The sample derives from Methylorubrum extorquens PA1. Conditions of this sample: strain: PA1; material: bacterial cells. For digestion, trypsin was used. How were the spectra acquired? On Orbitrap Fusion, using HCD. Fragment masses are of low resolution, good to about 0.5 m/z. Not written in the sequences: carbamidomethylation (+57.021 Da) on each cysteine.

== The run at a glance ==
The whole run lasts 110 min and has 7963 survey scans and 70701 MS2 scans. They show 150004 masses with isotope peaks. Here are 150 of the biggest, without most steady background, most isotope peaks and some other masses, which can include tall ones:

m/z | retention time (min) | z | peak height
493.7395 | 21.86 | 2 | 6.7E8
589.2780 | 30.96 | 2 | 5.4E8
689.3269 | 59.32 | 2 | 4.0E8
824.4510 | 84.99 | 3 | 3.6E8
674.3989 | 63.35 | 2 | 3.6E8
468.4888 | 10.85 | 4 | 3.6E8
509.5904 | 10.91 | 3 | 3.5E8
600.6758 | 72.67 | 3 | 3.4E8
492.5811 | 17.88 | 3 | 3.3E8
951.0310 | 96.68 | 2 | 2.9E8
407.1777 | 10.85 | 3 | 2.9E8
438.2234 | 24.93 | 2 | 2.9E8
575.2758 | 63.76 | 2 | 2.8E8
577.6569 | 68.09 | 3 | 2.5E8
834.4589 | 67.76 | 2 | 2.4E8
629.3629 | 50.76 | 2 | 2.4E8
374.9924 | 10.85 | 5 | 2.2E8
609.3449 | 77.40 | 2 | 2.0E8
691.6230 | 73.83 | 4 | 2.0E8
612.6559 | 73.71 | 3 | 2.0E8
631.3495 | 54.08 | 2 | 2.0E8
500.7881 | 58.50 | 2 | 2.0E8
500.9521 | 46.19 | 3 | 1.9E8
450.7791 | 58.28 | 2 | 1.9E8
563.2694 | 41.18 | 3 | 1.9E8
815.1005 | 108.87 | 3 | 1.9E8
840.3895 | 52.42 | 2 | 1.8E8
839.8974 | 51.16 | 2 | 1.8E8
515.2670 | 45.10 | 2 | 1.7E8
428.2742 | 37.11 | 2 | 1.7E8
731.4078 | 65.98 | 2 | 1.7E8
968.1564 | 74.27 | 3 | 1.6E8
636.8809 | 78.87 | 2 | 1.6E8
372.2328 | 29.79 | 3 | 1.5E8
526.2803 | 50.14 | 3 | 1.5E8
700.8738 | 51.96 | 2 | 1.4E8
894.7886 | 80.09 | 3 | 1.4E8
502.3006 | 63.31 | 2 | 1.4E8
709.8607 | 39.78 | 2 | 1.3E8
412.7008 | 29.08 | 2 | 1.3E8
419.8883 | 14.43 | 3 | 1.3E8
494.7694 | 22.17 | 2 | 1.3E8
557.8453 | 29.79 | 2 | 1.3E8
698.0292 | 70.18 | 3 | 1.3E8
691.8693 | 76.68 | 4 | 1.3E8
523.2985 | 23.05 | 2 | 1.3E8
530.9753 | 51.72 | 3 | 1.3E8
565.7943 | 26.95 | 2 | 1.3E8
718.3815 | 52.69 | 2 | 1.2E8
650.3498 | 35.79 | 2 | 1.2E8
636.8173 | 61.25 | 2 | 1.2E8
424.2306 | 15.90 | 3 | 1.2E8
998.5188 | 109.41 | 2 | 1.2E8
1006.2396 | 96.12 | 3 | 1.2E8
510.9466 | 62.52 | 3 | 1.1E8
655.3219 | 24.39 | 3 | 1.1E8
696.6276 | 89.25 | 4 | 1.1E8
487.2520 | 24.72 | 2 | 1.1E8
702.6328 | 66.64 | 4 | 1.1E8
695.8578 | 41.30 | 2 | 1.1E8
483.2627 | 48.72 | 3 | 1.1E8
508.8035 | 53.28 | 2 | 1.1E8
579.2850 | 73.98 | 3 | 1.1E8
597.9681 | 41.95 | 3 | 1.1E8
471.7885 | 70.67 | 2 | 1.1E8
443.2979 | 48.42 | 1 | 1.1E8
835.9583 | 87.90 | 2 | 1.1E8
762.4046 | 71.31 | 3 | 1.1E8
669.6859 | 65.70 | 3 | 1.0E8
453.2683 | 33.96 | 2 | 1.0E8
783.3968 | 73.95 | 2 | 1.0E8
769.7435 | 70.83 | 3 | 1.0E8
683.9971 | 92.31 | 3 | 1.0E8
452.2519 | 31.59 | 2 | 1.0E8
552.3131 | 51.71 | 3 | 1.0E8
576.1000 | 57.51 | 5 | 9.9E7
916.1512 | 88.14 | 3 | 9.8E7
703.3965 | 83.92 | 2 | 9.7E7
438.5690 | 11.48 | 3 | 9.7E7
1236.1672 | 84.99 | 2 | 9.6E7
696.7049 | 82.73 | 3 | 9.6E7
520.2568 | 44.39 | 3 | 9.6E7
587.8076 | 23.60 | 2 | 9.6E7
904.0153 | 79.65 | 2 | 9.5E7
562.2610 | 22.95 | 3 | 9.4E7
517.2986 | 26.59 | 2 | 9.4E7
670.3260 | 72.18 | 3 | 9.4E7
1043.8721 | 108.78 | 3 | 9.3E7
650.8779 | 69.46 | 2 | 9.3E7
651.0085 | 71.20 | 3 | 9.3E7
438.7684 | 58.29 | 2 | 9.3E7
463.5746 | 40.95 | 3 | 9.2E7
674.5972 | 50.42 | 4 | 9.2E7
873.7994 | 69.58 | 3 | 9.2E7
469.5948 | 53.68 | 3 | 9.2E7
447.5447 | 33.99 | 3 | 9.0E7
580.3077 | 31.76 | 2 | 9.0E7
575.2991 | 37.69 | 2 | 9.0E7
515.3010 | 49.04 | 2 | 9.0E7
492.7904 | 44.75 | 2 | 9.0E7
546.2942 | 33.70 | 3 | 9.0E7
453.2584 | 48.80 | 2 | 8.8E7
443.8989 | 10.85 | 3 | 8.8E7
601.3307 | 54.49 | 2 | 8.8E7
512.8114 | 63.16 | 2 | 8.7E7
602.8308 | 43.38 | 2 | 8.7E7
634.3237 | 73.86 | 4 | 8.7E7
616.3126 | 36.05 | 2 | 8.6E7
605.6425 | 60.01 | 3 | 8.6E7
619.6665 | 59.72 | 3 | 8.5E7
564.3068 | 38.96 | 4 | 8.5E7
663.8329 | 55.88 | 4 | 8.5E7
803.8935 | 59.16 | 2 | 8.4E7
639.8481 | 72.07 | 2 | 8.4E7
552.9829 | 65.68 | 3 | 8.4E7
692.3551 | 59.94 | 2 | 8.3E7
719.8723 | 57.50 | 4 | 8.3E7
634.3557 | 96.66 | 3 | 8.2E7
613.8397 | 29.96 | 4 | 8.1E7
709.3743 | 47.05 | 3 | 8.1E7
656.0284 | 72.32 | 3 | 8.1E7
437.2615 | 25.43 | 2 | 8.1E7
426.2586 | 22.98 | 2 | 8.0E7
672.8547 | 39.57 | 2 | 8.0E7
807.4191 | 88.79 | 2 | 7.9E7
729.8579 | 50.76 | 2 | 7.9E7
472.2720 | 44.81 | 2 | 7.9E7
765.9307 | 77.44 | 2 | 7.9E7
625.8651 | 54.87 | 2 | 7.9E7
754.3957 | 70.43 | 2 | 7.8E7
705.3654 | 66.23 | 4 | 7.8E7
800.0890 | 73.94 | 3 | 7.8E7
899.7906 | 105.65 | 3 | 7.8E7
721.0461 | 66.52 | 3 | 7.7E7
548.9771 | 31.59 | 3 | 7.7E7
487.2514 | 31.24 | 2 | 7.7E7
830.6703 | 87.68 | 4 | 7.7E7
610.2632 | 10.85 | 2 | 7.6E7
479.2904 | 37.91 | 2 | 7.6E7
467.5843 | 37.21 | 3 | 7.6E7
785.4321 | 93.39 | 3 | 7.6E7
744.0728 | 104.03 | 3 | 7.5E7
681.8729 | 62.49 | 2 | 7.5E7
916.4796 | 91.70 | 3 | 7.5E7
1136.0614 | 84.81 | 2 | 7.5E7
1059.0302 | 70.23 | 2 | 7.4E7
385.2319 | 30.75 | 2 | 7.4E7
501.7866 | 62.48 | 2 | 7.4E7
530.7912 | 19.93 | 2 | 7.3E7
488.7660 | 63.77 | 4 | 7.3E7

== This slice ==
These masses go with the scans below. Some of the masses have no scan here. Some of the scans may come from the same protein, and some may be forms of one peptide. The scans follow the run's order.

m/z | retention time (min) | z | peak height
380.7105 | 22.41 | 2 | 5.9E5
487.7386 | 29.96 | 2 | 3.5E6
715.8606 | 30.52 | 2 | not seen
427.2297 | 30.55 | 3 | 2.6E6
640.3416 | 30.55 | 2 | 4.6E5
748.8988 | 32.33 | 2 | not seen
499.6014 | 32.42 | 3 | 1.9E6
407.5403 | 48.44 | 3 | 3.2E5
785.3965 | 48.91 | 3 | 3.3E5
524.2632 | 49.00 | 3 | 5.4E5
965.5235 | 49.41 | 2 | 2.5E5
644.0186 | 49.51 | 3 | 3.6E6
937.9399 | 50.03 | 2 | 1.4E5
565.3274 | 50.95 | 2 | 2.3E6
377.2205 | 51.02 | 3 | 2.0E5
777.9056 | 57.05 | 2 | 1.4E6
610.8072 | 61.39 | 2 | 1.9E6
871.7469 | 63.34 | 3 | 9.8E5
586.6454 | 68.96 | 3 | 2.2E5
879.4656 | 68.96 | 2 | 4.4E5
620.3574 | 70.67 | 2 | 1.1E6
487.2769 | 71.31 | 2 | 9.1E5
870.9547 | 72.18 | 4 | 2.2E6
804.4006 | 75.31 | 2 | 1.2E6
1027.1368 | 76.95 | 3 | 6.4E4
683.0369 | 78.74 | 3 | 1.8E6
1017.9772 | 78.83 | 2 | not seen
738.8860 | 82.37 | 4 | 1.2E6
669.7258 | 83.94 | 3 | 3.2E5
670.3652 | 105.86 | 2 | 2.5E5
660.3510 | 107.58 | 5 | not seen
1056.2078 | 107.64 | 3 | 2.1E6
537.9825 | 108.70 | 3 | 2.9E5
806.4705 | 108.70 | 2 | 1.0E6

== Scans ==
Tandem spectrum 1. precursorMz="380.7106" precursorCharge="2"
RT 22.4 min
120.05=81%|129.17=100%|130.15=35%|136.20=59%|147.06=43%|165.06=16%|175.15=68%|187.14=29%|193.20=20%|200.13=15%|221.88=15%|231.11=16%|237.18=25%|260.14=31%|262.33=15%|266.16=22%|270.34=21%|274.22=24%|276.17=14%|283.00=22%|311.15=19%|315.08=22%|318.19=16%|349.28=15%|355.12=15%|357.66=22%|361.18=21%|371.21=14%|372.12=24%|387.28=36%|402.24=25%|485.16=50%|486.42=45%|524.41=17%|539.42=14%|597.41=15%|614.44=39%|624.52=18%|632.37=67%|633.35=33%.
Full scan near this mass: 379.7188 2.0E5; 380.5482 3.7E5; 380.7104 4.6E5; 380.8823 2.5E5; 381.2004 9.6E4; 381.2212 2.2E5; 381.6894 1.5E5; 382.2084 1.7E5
Fragment annotation: 147.06 y1, 276.17 y2, 355.12 b4-NH3, 371.21 y3-H2O, 485.16 b5, 614.44 b6, 632.37 y6, 633.35 y6 M+1
Call: KGADIEK - doubtful, 25% or QVGMVAR - doubtful, 15%

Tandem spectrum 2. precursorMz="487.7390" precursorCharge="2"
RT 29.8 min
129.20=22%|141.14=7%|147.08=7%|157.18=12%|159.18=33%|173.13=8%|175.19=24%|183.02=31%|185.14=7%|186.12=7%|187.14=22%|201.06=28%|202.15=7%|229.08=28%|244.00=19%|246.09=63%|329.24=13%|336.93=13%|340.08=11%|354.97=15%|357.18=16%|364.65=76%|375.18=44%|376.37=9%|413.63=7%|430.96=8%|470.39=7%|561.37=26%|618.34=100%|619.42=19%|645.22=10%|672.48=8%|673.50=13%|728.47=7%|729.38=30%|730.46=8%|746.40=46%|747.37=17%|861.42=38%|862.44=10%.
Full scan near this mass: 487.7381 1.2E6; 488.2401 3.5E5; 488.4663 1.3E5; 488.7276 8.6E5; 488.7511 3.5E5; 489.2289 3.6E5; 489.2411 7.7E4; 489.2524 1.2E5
Fragment annotation: 157.18 y1-H2O, 159.18 immonium W, 175.19 y1, 201.06 a2, 229.08 b2, 246.09 y2, 329.24 a3, 340.08 b3-NH3, 357.18 b3, 375.18 y3, 376.37 y3 M+1, 561.37 y4, 618.34 y5, 619.42 y5 M+1, 728.47 y6-H2O, 729.38 b6, 730.46 b6 M+1, 746.40 y6, 747.37 y6 M+1, 861.42 y7, 862.44 y7 M+1
Call: LDQGWEAR - confident, 99%

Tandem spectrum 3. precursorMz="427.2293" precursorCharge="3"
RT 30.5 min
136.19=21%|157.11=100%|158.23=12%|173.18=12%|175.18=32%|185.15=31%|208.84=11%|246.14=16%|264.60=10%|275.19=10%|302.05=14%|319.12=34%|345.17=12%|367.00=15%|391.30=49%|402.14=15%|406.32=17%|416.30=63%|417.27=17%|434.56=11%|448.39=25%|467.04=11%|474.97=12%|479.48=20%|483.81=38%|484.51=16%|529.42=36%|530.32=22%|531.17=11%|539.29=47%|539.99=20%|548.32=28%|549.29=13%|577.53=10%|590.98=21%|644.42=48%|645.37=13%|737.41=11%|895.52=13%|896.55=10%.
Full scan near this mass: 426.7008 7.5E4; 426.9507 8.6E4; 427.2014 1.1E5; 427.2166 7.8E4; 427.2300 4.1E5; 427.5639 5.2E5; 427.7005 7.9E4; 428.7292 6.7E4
Fragment annotation: 157.11 y1-H2O or a2, 173.18 y3++, 175.18 y1, 185.15 b2, 208.84 y4++, 246.14 y2, 319.12 b7++, 345.17 y3, 391.30 y7++, 416.30 y4, 417.27 y4 M+1, 448.39 y9++, 474.97 y10-H2O++, 483.81 y10++, 529.42 y5, 548.32 y11++, 644.42 y6, 645.37 y6 M+1, 895.52 y9
Call: ALEAGGHDLAVAR - confident, 99%

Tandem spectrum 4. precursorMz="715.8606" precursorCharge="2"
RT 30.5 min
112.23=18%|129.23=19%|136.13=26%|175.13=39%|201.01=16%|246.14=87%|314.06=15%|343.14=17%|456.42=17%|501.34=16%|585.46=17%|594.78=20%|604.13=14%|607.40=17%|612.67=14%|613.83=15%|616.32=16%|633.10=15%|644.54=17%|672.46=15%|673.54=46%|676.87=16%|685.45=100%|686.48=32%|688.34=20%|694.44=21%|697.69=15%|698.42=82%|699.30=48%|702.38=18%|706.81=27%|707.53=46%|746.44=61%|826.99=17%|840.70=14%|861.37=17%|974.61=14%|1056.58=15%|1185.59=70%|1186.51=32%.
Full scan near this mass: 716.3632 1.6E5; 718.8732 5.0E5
Relative to scan 2, the neutral mass is about 456.24 Da heavier. Recurring here: scan 2's y1, y2, y6 and y7. Moved by the same mass: scan 2's b2 to 685.45 (b7 here), b6 to 1185.59 (b11 here).
Fragment annotation: 175.13 y1, 246.14 y2, 585.46 y10-H2O++, 594.78 y10++, 685.45 b7, 686.48 b7 M+1, 706.81 parent-H2O++, 746.44 y6, 861.37 y7, 974.61 y8, 1056.58 b10, 1185.59 b11, 1186.51 b11 M+1
Call: AATGRLDQGWEAR - confident, 99%

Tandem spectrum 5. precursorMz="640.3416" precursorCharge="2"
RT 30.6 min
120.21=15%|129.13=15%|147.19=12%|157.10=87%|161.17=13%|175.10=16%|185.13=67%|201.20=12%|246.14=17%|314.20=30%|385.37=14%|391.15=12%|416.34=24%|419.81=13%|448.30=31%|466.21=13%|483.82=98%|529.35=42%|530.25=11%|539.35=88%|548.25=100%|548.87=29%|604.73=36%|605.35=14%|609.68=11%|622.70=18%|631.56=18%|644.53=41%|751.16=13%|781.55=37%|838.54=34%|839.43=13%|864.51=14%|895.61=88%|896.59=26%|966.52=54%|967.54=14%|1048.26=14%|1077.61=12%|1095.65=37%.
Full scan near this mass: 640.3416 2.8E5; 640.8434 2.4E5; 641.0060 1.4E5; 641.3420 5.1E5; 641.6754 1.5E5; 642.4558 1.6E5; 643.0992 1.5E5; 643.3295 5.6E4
The same neutral mass as scan 3, at another charge and at about the same time. Shared peaks include scan 3's y4, y5, y6, y7++, y9, y9++, y10++ and y11++.
Fragment annotation: 157.10 a2 or y1-H2O, 175.10 y1, 185.13 b2, 246.14 y2, 314.20 b3, 385.37 b4, 391.15 y7++, 416.34 y4, 419.81 y8++, 448.30 y9++, 483.82 y10++, 529.35 y5, 530.25 y5 M+1, 548.25 y11++, 604.73 y12++, 631.56 parent-H2O++, 644.53 y6, 751.16 b8, 781.55 y7, 838.54 y8, 839.43 y8 M+1, 864.51 b9, 895.61 y9, 896.59 y9 M+1, 966.52 y10, 967.54 y10 M+1, 1077.61 y11-H2O or a12, 1095.65 y11
Call: ALEAGGHDLAVAR - confident, 99%

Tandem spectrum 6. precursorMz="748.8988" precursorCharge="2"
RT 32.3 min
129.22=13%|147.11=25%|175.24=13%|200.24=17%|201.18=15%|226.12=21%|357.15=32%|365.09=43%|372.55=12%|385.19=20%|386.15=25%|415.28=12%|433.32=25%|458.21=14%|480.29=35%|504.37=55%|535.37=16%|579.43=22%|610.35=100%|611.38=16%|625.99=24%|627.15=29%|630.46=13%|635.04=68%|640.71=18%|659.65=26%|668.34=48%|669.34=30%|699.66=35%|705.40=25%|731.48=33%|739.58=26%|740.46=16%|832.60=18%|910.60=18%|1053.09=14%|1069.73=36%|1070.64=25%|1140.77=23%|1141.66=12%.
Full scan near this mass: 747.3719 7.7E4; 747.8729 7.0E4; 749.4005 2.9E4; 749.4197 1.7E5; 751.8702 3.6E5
Fragment annotation: 175.24 y1, 357.15 b3, 385.19 y3, 535.37 y9++, 610.35 y5, 611.38 y5 M+1, 625.99 y11-H2O++, 627.15 b6-H2O, 635.04 y11++, 699.66 y12++, 739.58 y6, 740.46 y6 M+1, 1069.73 y9, 1070.64 y9 M+1, 1140.77 y10, 1141.66 y10 M+1
Call: VEQACGLEPKPLR - confident, 99%

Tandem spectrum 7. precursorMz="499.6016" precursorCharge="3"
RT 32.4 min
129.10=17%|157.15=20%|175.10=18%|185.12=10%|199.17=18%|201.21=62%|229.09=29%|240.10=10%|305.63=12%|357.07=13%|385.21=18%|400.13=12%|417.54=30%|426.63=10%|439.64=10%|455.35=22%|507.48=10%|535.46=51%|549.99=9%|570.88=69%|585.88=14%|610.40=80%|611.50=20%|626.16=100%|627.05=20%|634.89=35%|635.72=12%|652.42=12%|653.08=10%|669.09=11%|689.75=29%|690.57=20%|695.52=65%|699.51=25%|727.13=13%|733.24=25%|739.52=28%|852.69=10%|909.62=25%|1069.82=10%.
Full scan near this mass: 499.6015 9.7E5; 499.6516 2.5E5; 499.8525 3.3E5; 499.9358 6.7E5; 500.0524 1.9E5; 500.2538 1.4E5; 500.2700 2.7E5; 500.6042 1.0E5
Same neutral mass as scan 6, at another charge and at about the same time. Recurring here: that scan's b3, y1, y3, y5, y6, y9++, y11++ and y12++.
Fragment annotation: 157.15 y1-H2O, 175.10 y1, 201.21 a2, 229.09 b2, 305.63 y5++, 357.07 b3, 385.21 y3, 426.63 y7++, 455.35 y8++, 535.46 y9++, 570.88 y10++, 610.40 y5, 611.50 y5 M+1, 634.89 y11++, 699.51 y12++, 739.52 y6, 909.62 y8
Call: VEQACGLEPKPLR - confident, 99%

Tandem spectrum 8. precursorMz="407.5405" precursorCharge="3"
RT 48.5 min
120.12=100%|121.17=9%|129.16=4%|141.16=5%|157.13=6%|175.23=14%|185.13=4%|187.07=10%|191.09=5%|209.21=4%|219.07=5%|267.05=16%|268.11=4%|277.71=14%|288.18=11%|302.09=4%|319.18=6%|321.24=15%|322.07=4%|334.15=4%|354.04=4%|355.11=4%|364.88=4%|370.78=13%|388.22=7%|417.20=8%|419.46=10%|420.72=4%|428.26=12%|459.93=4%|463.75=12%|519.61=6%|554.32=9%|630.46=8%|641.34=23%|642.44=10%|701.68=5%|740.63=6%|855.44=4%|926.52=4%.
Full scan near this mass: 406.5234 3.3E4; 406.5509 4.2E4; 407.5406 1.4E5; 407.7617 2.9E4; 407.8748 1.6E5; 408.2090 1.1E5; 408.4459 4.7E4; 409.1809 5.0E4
Fragment annotation: 120.12 immonium F, 157.13 y1-H2O, 175.23 y1, 209.21 y3++, 277.71 y4++, 288.18 y2, 321.24 y5++, 334.15 b6++, 370.78 y6++, 417.20 y3, 419.46 y7-H2O++, 428.26 y7++, 463.75 y8++, 554.32 y4, 641.34 y5, 642.44 y5 M+1, 855.44 y7, 926.52 y8
Call: FFADVSHELR - confident, 99%

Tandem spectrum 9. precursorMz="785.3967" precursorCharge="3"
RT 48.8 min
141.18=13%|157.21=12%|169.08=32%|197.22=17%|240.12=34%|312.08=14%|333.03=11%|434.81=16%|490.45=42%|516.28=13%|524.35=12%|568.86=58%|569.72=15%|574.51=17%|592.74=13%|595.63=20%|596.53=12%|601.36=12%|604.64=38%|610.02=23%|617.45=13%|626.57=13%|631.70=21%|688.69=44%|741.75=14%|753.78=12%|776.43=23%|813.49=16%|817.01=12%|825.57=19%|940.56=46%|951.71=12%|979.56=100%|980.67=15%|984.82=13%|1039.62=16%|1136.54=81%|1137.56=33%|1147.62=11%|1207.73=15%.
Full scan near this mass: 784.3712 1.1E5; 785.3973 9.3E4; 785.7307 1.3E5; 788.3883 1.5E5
Fragment annotation: 157.21 a2 or y1-H2O, 490.45 b10++, 568.86 y10++, 574.51 b12++, 595.63 y5 or y11-H2O++, 604.64 y11++, 610.02 b13++, 688.69 y13++, 825.57 y7, 940.56 y8, 951.71 a10, 979.56 b10, 980.67 b10 M+1, 1039.62 y9, 1136.54 y10, 1137.56 y10 M+1, 1147.62 b12, 1207.73 y11
Call: IAERVPAGGQPAAPVDETFDASR - fairly confident, 90%

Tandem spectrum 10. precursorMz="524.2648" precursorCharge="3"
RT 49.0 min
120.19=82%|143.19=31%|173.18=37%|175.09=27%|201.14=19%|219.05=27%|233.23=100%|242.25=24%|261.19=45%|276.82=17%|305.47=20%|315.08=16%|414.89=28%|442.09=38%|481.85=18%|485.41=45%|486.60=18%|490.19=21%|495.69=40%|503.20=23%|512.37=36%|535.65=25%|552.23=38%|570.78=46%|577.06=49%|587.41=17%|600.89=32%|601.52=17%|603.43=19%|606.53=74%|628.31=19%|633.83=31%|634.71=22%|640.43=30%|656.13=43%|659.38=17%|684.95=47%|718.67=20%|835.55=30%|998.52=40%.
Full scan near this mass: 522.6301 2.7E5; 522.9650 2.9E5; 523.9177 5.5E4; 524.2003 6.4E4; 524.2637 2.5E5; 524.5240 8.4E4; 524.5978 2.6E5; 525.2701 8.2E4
Fragment annotation: 120.19 immonium F, 175.09 y1, 233.23 a2, 261.19 b2, 442.09 y7++, 512.37 y4, 535.65 y9++, 570.78 y10++, 606.53 y11++, 640.43 y5, 656.13 y12++, 998.52 y8
Call: IFVAAADGWQEAHR - confident, 99%

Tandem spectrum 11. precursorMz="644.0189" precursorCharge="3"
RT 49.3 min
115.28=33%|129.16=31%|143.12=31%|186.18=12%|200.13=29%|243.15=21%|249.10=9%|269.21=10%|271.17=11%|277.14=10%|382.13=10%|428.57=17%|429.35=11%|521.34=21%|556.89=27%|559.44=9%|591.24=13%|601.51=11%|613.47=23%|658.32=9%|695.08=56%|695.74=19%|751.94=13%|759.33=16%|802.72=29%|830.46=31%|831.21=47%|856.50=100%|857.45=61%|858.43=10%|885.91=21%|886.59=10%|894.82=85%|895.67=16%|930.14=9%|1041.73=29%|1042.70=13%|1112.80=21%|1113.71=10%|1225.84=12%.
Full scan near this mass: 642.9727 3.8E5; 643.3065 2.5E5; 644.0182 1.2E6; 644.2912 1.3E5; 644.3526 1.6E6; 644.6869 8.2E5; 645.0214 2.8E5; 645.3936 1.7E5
Fragment annotation: 115.28 a2, 143.12 b2, 200.13 b3, 243.15 a4, 271.17 b4, 521.34 y10++, 556.89 y11++, 559.44 y5, 695.08 y13++, 759.33 y7, 830.46 y16++, 856.50 y8, 857.45 y8 M+1, 894.82 y18++, 930.14 y19++, 1041.73 y10, 1042.70 y10 M+1, 1112.80 y11, 1113.71 y11 M+1, 1225.84 y12
Call: AAGAGTIYLAGKPAEAEALR - confident, 99%

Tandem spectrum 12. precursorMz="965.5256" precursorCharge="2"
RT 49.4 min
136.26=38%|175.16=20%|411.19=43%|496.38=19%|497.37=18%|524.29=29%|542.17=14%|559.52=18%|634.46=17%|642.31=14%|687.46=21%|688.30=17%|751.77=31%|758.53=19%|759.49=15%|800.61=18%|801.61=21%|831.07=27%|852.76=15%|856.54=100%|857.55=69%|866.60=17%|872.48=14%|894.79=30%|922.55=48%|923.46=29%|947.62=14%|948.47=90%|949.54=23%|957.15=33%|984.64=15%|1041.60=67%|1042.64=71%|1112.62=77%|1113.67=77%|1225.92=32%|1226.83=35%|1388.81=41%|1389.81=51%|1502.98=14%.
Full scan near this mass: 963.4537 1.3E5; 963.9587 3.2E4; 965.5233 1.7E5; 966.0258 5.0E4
Same neutral mass as scan 11, at another charge and at about the same time. Recurring here: that scan's y5, y8, y10, y11, y12 and y18++.
Fragment annotation: 136.26 immonium Y, 175.16 y1, 411.19 b6-H2O, 524.29 b7-H2O, 559.52 y5, 687.46 b8-H2O, 751.77 y14++, 800.61 b9-H2O, 856.54 y8, 857.55 y8 M+1, 872.48 b10-NH3, 894.79 y18++, 984.64 y9, 1041.60 y10, 1112.62 y11, 1225.92 y12, 1388.81 y13
Call: AAGAGTIYLAGKPAEAEALR - confident, 99%

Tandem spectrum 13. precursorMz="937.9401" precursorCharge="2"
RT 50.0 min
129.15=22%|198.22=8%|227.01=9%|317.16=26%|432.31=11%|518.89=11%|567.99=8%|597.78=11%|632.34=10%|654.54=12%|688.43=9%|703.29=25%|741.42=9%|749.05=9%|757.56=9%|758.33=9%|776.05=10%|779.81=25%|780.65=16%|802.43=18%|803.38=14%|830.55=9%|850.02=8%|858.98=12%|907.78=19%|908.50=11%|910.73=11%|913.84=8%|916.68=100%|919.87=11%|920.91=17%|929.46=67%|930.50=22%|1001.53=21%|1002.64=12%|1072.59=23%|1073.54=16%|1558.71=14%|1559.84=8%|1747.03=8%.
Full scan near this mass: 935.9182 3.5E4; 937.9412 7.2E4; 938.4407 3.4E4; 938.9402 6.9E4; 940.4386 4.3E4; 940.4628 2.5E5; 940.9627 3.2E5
Fragment annotation: no assignments
Call: none found

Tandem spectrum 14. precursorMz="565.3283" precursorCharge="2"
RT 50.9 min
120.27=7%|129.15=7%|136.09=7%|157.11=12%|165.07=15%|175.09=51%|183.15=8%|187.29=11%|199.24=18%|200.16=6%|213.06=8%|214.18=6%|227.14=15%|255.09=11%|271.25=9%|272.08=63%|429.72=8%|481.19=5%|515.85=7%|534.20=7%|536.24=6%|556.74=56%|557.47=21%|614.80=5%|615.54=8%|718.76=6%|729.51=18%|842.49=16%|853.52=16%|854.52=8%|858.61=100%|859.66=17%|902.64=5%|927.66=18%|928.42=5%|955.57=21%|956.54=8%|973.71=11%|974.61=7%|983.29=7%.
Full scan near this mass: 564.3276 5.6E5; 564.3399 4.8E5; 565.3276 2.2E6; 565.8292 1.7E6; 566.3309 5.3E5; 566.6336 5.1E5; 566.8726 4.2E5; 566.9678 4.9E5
Fragment annotation: 120.27 immonium F, 129.15 a1, 157.11 y1-H2O, 175.09 y1, 255.09 b2-NH3, 271.25 y2-NH3, 272.08 b2, 429.72 y7++, 556.74 parent-H2O++, 615.54 b5, 729.51 b6, 842.49 b7, 858.61 y7, 859.66 y7 M+1, 927.66 a8, 955.57 b8, 956.54 b8 M+1, 973.71 y8, 974.61 y8 M+1
Call: RDPFVNILR - confident, 99%

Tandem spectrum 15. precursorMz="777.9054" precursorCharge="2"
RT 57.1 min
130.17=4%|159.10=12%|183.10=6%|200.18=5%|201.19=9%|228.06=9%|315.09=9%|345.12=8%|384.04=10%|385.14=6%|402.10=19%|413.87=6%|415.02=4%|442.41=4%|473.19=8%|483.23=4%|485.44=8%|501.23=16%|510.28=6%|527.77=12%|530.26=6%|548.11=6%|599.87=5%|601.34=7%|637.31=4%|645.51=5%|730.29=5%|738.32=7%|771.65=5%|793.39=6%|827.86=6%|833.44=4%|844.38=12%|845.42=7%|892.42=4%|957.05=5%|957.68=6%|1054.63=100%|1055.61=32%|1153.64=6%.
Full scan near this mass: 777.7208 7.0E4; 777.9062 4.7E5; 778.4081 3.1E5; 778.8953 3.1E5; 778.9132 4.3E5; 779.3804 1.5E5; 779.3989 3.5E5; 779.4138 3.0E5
Fragment annotation: 345.12 y3, 384.04 b3-H2O, 402.10 b3, 483.23 b4-H2O, 501.23 b4, 527.77 y10++, 530.26 y5, 601.34 y6, 730.29 y7, 844.38 y8, 845.42 y8 M+1, 1054.63 y10, 1055.61 y10 M+1, 1153.64 y11
Call: WSQVPLNEAGQIGR - confident, 99%

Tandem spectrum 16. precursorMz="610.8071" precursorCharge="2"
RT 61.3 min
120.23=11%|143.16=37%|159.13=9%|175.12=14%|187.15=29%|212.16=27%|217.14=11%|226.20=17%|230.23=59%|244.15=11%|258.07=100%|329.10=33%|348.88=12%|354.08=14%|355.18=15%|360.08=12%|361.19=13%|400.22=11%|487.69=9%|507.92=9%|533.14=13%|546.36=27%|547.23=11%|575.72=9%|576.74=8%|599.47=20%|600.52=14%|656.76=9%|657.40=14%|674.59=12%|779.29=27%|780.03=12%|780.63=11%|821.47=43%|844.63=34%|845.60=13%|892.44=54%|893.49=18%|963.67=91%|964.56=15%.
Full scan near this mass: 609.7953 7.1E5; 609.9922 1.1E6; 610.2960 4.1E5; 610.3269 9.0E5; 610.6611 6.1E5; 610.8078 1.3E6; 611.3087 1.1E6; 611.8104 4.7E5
Fragment annotation: 120.23 immonium F, 159.13 immonium W, 175.12 y1, 230.23 a2, 258.07 b2, 329.10 b3, 400.22 b4, 546.36 y4, 657.40 b6-H2O or y5-NH3, 674.59 y5, 821.47 y6, 892.44 y7, 893.49 y7 M+1, 963.67 y8, 964.56 y8 M+1
Call: AWAAFQEIER - confident, 99%

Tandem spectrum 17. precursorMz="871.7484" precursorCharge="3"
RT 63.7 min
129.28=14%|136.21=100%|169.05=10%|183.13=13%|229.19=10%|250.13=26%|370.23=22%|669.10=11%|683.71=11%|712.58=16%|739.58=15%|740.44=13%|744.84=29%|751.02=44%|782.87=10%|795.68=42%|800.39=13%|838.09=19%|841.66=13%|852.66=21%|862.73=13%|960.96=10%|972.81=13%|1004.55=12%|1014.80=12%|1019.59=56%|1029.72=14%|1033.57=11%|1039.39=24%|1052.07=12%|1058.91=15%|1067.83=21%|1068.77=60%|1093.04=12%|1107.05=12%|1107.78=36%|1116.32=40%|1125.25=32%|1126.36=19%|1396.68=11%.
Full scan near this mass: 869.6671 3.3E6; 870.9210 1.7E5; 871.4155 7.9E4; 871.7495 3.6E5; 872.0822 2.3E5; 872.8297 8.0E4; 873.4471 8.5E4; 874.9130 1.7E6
Fragment annotation: no assignments
Call: unidentified

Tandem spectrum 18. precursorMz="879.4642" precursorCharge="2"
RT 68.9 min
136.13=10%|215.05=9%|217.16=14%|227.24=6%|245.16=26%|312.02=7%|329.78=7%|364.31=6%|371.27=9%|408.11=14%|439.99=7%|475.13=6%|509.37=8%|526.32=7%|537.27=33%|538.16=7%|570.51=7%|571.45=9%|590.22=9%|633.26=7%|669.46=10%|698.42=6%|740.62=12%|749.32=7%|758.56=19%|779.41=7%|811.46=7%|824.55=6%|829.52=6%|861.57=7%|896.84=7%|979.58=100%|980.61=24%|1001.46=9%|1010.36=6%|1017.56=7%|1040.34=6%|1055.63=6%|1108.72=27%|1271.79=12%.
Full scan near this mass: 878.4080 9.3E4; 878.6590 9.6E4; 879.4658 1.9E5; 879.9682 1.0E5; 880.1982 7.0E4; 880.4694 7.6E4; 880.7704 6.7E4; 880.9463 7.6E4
Fragment annotation: 136.13 immonium Y, 215.05 a2, 371.27 y3, 570.51 y5, 669.46 y6, 740.62 y7, 758.56 y14++, 779.41 b6, 811.46 y8, 979.58 y10, 980.61 y10 M+1, 1108.72 y11, 1271.79 y12
Call: IEPFYEPAAAVAQPVR - confident, 99%

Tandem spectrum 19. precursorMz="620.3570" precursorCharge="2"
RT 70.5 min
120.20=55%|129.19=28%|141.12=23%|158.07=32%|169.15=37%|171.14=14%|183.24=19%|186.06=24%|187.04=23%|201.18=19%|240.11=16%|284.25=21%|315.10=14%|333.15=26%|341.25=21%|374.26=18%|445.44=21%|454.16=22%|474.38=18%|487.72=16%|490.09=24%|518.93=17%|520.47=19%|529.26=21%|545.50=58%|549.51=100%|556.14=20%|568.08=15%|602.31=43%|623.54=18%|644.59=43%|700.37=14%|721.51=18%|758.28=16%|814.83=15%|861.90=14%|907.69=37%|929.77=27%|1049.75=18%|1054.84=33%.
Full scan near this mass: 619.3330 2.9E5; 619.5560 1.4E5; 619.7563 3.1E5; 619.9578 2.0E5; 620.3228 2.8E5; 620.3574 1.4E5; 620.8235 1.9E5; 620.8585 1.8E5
Fragment annotation: 240.11 b3, 474.38 y4, 545.50 y5, 549.51 y11++, 644.59 y6, 814.83 y8, 929.77 y9
Call: AAPADGLVALVSR - fairly confident, 95%

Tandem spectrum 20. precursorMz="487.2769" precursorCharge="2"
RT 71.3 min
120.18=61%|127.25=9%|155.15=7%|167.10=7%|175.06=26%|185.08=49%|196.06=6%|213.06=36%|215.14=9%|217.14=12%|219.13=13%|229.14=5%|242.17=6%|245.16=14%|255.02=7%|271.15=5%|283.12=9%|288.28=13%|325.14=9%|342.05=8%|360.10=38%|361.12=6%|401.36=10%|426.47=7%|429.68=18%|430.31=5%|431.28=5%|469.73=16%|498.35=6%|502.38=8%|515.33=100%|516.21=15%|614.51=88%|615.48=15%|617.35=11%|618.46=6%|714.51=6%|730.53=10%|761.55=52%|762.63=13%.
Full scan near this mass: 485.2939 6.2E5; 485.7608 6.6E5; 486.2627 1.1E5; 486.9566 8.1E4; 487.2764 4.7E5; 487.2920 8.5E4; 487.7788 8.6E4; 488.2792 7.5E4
Fragment annotation: 120.18 immonium F, 175.06 y1, 185.08 a2, 196.06 b2-NH3, 213.06 b2, 271.15 y2-NH3, 288.28 y2, 342.05 b3-H2O, 360.10 b3, 361.12 b3 M+1, 401.36 y3, 429.68 y7++, 431.28 a4, 498.35 y4-NH3, 515.33 y4, 516.21 y4 M+1, 614.51 y5, 615.48 y5 M+1, 761.55 y6, 762.63 y6 M+1
Call: DPFVNILR - confident, 99%

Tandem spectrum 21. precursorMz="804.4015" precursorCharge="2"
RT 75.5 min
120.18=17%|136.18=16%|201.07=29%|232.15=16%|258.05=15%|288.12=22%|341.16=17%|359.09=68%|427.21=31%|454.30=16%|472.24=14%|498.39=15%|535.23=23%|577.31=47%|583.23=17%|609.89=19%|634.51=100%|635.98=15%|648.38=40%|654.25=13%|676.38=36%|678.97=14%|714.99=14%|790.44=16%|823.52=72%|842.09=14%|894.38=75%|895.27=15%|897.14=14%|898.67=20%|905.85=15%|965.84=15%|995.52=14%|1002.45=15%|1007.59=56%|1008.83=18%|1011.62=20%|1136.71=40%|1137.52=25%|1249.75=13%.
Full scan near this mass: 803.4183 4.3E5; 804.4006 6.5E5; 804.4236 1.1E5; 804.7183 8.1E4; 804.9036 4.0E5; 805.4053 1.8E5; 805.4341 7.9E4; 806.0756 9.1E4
Fragment annotation: 120.18 immonium F, 232.15 y2, 288.12 b3, 341.16 b4-H2O, 359.09 b4, 454.30 b5-H2O, 472.24 b5, 577.31 y5, 583.23 b6-H2O, 676.38 y6, 823.52 y7, 894.38 y8, 895.27 y8 M+1, 1007.59 y9, 1136.71 y10, 1137.52 y10 M+1, 1249.75 y11
Call: TGEAIELAFVTEDGR - confident, 99%

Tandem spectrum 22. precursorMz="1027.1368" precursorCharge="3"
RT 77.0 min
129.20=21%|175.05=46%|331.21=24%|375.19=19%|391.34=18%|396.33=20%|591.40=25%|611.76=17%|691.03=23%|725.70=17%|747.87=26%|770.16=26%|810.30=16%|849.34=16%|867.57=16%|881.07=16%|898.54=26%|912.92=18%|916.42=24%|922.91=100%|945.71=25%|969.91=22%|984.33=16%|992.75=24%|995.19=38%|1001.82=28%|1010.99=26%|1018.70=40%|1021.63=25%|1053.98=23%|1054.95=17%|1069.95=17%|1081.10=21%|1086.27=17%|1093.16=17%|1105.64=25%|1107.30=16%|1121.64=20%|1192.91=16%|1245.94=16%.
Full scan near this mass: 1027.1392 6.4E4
Fragment annotation: 175.05 y1, 331.21 y3, 391.34 b3, 591.40 y5, 770.16 b16-H2O++, 945.71 y19-H2O++, 992.75 y9, 1081.10 y22++
Call: TCELEAAGSPVGLGVDGSASNDSSNLMEGVR - fairly confident, 90%

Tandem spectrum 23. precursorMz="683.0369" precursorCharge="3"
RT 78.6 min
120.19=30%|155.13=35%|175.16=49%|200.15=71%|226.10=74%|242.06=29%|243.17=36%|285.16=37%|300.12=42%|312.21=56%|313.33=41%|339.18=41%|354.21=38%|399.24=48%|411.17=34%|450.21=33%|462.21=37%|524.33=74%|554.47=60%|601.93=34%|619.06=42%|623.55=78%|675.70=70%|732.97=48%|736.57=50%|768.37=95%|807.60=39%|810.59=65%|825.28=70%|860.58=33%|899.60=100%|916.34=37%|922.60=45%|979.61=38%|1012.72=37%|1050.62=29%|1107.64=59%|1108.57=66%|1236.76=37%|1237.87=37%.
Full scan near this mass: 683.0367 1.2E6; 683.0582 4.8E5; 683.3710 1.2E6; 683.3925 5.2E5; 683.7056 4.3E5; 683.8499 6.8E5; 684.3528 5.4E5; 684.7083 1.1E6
Fragment annotation: 175.16 y1, 200.15 b3, 312.21 y2, 399.24 b5, 411.17 y3, 524.33 y4, 554.47 y11++, 619.06 y12++, 623.55 y5, 675.70 y13++, 732.97 y14++, 736.57 y6, 768.37 y15++, 807.60 y7, 825.28 y16++, 860.58 y17++, 922.60 y8, 1050.62 y10, 1107.64 y11, 1236.76 y12
Call: AGAQALADLEGGADALVLVHR - confident, 99%

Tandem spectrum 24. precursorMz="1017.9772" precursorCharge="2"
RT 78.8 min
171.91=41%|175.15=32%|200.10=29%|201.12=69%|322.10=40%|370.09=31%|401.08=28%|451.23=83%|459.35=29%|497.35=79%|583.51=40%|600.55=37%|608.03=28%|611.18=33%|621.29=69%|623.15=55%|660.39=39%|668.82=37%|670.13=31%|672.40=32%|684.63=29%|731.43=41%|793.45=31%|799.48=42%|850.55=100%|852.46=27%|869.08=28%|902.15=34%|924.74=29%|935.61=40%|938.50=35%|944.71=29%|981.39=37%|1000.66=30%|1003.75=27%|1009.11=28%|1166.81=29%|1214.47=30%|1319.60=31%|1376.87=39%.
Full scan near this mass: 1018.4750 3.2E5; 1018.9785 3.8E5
Fragment annotation: 175.15 y1, 201.12 b2, 451.23 y3, 583.51 y11++, 621.29 y5, 660.39 y13++, 793.45 y7, 850.55 y8, 852.46 b9-H2O or y17-H2O++, 1009.11 parent-H2O++, 1319.60 y13
Call: VTIDDDGPGFPAGGDGLFER - fairly confident, 90%

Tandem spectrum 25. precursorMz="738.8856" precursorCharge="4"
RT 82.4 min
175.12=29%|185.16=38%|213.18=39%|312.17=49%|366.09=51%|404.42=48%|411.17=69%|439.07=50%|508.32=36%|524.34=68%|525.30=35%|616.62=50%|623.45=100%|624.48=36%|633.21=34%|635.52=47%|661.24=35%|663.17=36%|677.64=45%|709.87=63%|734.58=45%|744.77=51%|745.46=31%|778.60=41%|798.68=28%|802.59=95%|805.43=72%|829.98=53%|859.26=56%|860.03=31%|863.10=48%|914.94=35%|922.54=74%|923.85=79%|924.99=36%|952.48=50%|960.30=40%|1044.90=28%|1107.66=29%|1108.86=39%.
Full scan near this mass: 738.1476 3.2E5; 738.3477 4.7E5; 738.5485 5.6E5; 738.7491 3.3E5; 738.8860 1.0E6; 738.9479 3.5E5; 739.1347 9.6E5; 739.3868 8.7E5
Compared with scan 23, the neutral mass is about 905.42 Da heavier. Recurring here: scan 23's y1, y2, y3, y4, y5, y8 and y11.
Fragment annotation: 175.12 y1, 312.17 y2, 366.09 b3, 404.42 y7++, 411.17 y3, 524.34 y4, 623.45 y5, 624.48 y5 M+1, 734.58 parent-H2O++++, 744.77 b15++, 802.59 b16++, 859.26 b17++, 922.54 y8, 923.85 b18++, 960.30 y19++, 1107.66 y11, 1108.86 b23++
Call: IDHPDAEKAGAQALADLEGGADALVLVHR - confident, 99%

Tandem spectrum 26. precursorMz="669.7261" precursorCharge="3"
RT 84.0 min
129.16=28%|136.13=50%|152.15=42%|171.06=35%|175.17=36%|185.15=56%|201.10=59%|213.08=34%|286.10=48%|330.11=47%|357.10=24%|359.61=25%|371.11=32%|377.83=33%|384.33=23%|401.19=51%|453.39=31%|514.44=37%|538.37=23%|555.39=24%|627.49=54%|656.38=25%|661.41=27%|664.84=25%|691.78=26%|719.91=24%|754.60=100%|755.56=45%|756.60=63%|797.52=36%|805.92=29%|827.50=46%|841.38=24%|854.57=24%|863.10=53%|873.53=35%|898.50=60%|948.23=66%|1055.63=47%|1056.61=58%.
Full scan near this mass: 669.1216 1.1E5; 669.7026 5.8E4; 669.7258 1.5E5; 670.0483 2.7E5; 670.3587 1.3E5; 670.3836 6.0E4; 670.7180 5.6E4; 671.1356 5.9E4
Fragment annotation: 175.17 y1, 286.10 a3, 377.83 y7++, 384.33 y3-NH3, 401.19 y3, 627.49 b12++, 754.60 y7, 755.56 y7 M+1
Call: LTVETIQNAALVPNAAILR - tentative, 60%

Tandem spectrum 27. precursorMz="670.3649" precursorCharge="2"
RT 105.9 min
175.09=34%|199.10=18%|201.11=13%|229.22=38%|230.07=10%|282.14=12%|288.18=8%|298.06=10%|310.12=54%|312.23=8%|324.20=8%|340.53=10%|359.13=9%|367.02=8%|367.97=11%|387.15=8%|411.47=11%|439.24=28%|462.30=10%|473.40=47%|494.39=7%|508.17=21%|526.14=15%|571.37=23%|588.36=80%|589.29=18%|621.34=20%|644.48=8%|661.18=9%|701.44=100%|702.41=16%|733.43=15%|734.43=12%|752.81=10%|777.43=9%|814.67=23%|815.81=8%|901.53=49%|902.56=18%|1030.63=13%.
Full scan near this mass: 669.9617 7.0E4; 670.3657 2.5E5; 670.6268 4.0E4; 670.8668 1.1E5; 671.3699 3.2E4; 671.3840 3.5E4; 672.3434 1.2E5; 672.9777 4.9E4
Fragment annotation: 175.09 y1, 282.14 a3, 288.18 y2, 310.12 b3, 359.13 y3, 439.24 b4, 473.40 y4, 508.17 b5-H2O, 526.14 b5, 571.37 y5-NH3, 588.36 y5, 589.29 y5 M+1, 621.34 b6-H2O, 701.44 y6, 702.41 y6 M+1, 814.67 y7, 815.81 y7 M+1, 901.53 y8, 902.56 y8 M+1, 1030.63 y9
Call: [Gln->pyro-Glu]-QVVESLIDNALR - confident, 99%

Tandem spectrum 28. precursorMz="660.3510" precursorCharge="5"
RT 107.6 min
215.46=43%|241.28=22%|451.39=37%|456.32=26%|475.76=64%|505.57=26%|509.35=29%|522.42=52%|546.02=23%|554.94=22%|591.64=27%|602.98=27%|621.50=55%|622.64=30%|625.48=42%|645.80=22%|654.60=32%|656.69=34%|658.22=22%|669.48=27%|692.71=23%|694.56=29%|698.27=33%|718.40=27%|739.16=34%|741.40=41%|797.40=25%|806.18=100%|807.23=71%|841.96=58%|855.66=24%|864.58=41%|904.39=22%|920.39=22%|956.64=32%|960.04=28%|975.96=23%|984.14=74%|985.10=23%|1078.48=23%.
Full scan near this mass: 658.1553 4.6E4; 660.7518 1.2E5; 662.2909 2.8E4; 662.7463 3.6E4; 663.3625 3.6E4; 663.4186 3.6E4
Fragment annotation: 451.39 y3, 522.42 y4, 621.50 y5, 669.48 b7, 692.71 y6, 698.27 b14++, 741.40 b15++ or b22+++, 806.18 b16++, 855.66 b17++, 864.58 y8, 984.14 b19++
Call: AALADARPYHEAGASEVQELAAVLATAVAYLR - fairly confident, 90%

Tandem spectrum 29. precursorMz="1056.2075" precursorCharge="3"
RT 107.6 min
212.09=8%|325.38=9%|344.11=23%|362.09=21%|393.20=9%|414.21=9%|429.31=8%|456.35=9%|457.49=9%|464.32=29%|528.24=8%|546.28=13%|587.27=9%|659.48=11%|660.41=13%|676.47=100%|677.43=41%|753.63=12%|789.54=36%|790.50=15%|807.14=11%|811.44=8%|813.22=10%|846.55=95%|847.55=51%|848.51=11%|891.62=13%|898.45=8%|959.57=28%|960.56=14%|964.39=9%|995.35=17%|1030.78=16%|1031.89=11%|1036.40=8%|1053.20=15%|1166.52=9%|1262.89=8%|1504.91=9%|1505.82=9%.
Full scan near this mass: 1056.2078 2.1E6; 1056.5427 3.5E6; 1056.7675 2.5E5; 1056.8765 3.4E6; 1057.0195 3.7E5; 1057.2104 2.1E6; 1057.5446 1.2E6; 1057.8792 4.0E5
Fragment annotation: 393.20 y3, 464.32 y4, 546.28 b6-NH3, 659.48 y6-NH3, 676.47 y6, 677.43 y6 M+1, 789.54 y7, 790.50 y7 M+1, 846.55 y8, 847.55 y8 M+1, 891.62 b10, 959.57 y9, 960.56 y9 M+1, 1030.78 y10, 1031.89 y10 M+1, 1504.91 y14, 1505.82 y14 M+1
Call: TTMASASAGLGGADSVTALPYTLALGLPDAFAR - fairly confident, 90%

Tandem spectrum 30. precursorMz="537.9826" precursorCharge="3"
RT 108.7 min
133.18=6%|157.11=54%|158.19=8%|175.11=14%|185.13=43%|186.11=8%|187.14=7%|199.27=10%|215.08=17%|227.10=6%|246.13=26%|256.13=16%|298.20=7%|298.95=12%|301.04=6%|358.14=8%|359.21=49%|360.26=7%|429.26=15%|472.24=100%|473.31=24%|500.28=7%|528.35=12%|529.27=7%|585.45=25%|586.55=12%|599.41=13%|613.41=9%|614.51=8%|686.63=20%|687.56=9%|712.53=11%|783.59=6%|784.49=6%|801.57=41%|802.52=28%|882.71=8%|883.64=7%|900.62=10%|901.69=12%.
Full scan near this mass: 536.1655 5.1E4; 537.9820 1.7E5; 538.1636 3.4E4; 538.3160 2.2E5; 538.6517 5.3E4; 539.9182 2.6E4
Fragment annotation: 157.11 a2 or y1-H2O, 175.11 y1, 185.13 b2, 246.13 y2, 256.13 b3, 359.21 y3, 360.26 y3 M+1, 472.24 y4, 473.31 y4 M+1, 500.28 y9++, 585.45 y5, 586.55 y5 M+1, 613.41 b6, 686.63 y6, 687.56 y6 M+1, 712.53 b7, 801.57 y7, 900.62 y8
Call: AIALEDVVDTLLLAR - confident, 99%

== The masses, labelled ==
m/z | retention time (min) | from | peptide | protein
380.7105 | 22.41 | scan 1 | KGADIEK (only a guess) | -
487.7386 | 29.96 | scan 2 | LDQGWEAR | Methylmalonyl-CoA mutase subunit beta (A0AAX3WNP2)
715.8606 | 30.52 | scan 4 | AATGRLDQGWEAR | Methylmalonyl-CoA mutase subunit beta (A0AAX3WNP2)
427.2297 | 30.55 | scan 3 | ALEAGGHDLAVAR | a variant or close relative of Methylmalonyl-CoA mutase subunit beta (A0AAX3WNP2)
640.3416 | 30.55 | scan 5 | ALEAGGHDLAVAR | a variant or close relative of Methylmalonyl-CoA mutase subunit beta (A0AAX3WNP2)
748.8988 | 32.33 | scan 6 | VEQACGLEPKPLR | Methylmalonyl-CoA mutase subunit beta (A0AAX3WNP2)
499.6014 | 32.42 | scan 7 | VEQACGLEPKPLR | Methylmalonyl-CoA mutase subunit beta (A0AAX3WNP2)
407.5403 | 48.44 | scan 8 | FFADVSHELR | histidine kinase (A0AAX3WKC2)
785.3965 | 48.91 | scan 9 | IAERVPAGGQPAAPVDETFDASR | 8-oxoguanine deaminase (A0AAX3WC25)
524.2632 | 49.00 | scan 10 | IFVAAADGWQEAHR | Formyl transferase (A0AAX3WKS8)
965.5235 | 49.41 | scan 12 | AAGAGTIYLAGKPAEAEALR | a variant or close relative of Methylmalonyl-CoA mutase subunit beta (A0AAX3WNP2)
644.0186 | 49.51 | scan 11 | AAGAGTIYLAGKPAEAEALR | a variant or close relative of Methylmalonyl-CoA mutase subunit beta (A0AAX3WNP2)
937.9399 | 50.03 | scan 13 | unassigned | -
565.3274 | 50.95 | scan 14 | RDPFVNILR | Methylmalonyl-CoA mutase subunit beta (A0AAX3WNP2)
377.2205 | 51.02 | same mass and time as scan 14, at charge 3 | RDPFVNILR | Methylmalonyl-CoA mutase subunit beta (A0AAX3WNP2)
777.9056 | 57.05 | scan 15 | WSQVPLNEAGQIGR | Formyl transferase (A0AAX3WKS8)
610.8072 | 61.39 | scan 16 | AWAAFQEIER | Methylmalonyl-CoA mutase subunit beta (A0AAX3WNP2)
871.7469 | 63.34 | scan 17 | unassigned | -
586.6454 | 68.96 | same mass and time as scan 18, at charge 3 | IEPFYEPAAAVAQPVR | Methylmalonyl-CoA mutase subunit beta (A0AAX3WNP2)
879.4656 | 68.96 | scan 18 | IEPFYEPAAAVAQPVR | Methylmalonyl-CoA mutase subunit beta (A0AAX3WNP2)
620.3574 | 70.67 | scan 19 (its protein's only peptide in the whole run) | AAPADGLVALVSR | 3'(2'),5'-bisphosphate nucleotidase CysQ (A0AAX3WJB3) (rests on one peptide)
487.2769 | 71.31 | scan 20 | DPFVNILR | Methylmalonyl-CoA mutase subunit beta (A0AAX3WNP2)
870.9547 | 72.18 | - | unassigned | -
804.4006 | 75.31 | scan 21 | TGEAIELAFVTEDGR | Uncharacterized protein (A0A1S1P3K1)
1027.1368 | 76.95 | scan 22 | TCELEAAGSPVGLGVDGSASNDSSNLMEGVR | 8-oxoguanine deaminase (A0AAX3WC25)
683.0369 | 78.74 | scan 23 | AGAQALADLEGGADALVLVHR | Methylmalonyl-CoA mutase subunit beta (A0AAX3WNP2)
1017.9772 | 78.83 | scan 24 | VTIDDDGPGFPAGGDGLFER | histidine kinase (A0AAX3WKC2)
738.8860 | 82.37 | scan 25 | IDHPDAEKAGAQALADLEGGADALVLVHR | Methylmalonyl-CoA mutase subunit beta (A0AAX3WNP2)
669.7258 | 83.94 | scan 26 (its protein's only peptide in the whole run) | LTVETIQNAALVPNAAILR (uncertain) | RND efflux transporter, MFP subunit (A0A1P8QU75), if the peptide is right (rests on one peptide)
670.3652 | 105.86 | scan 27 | [Gln->pyro-Glu]-QVVESLIDNALR | histidine kinase (A0AAX3WKC2)
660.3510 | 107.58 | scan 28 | AALADARPYHEAGASEVQELAAVLATAVAYLR | Methylmalonyl-CoA mutase subunit beta (A0AAX3WNP2)
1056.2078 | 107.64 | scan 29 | TTMASASAGLGGADSVTALPYTLALGLPDAFAR | Methylmalonyl-CoA mutase subunit beta (A0AAX3WNP2)
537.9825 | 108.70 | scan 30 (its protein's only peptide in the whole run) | AIALEDVVDTLLLAR | dnaQ (rests on one peptide)
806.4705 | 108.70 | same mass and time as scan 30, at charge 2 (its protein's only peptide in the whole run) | AIALEDVVDTLLLAR | dnaQ (rests on one peptide)

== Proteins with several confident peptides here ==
- Scans 2, 3, 4, 5, 6, 7, 11, 12, 14, 16, 18, 20, 23, 25, 28 and 29: 13 peptides of Methylmalonyl-CoA mutase subunit beta (KEC54_13405, A0AAX3WNP2, Methylorubrum extorquens) or of its close relatives.
- Scans 8, 24 and 27: 3 peptides of histidine kinase (KEC54_10320, A0AAX3WKC2, Methylorubrum extorquens). These scans cover residues 302-311, 421-432 and 457-476 of its 545 residues.
- Scans 9 and 22: 2 peptides of 8-oxoguanine deaminase (KEC54_16810, A0AAX3WC25, Methylorubrum extorquens). These scans cover residues 35-57 and 309-339 of its 454 residues.
- Scans 10 and 15: 2 peptides of Formyl transferase (KEC54_06055, A0AAX3WKS8, Methylorubrum extorquens). These scans cover residues 234-247 and 275-288 of its 288 residues.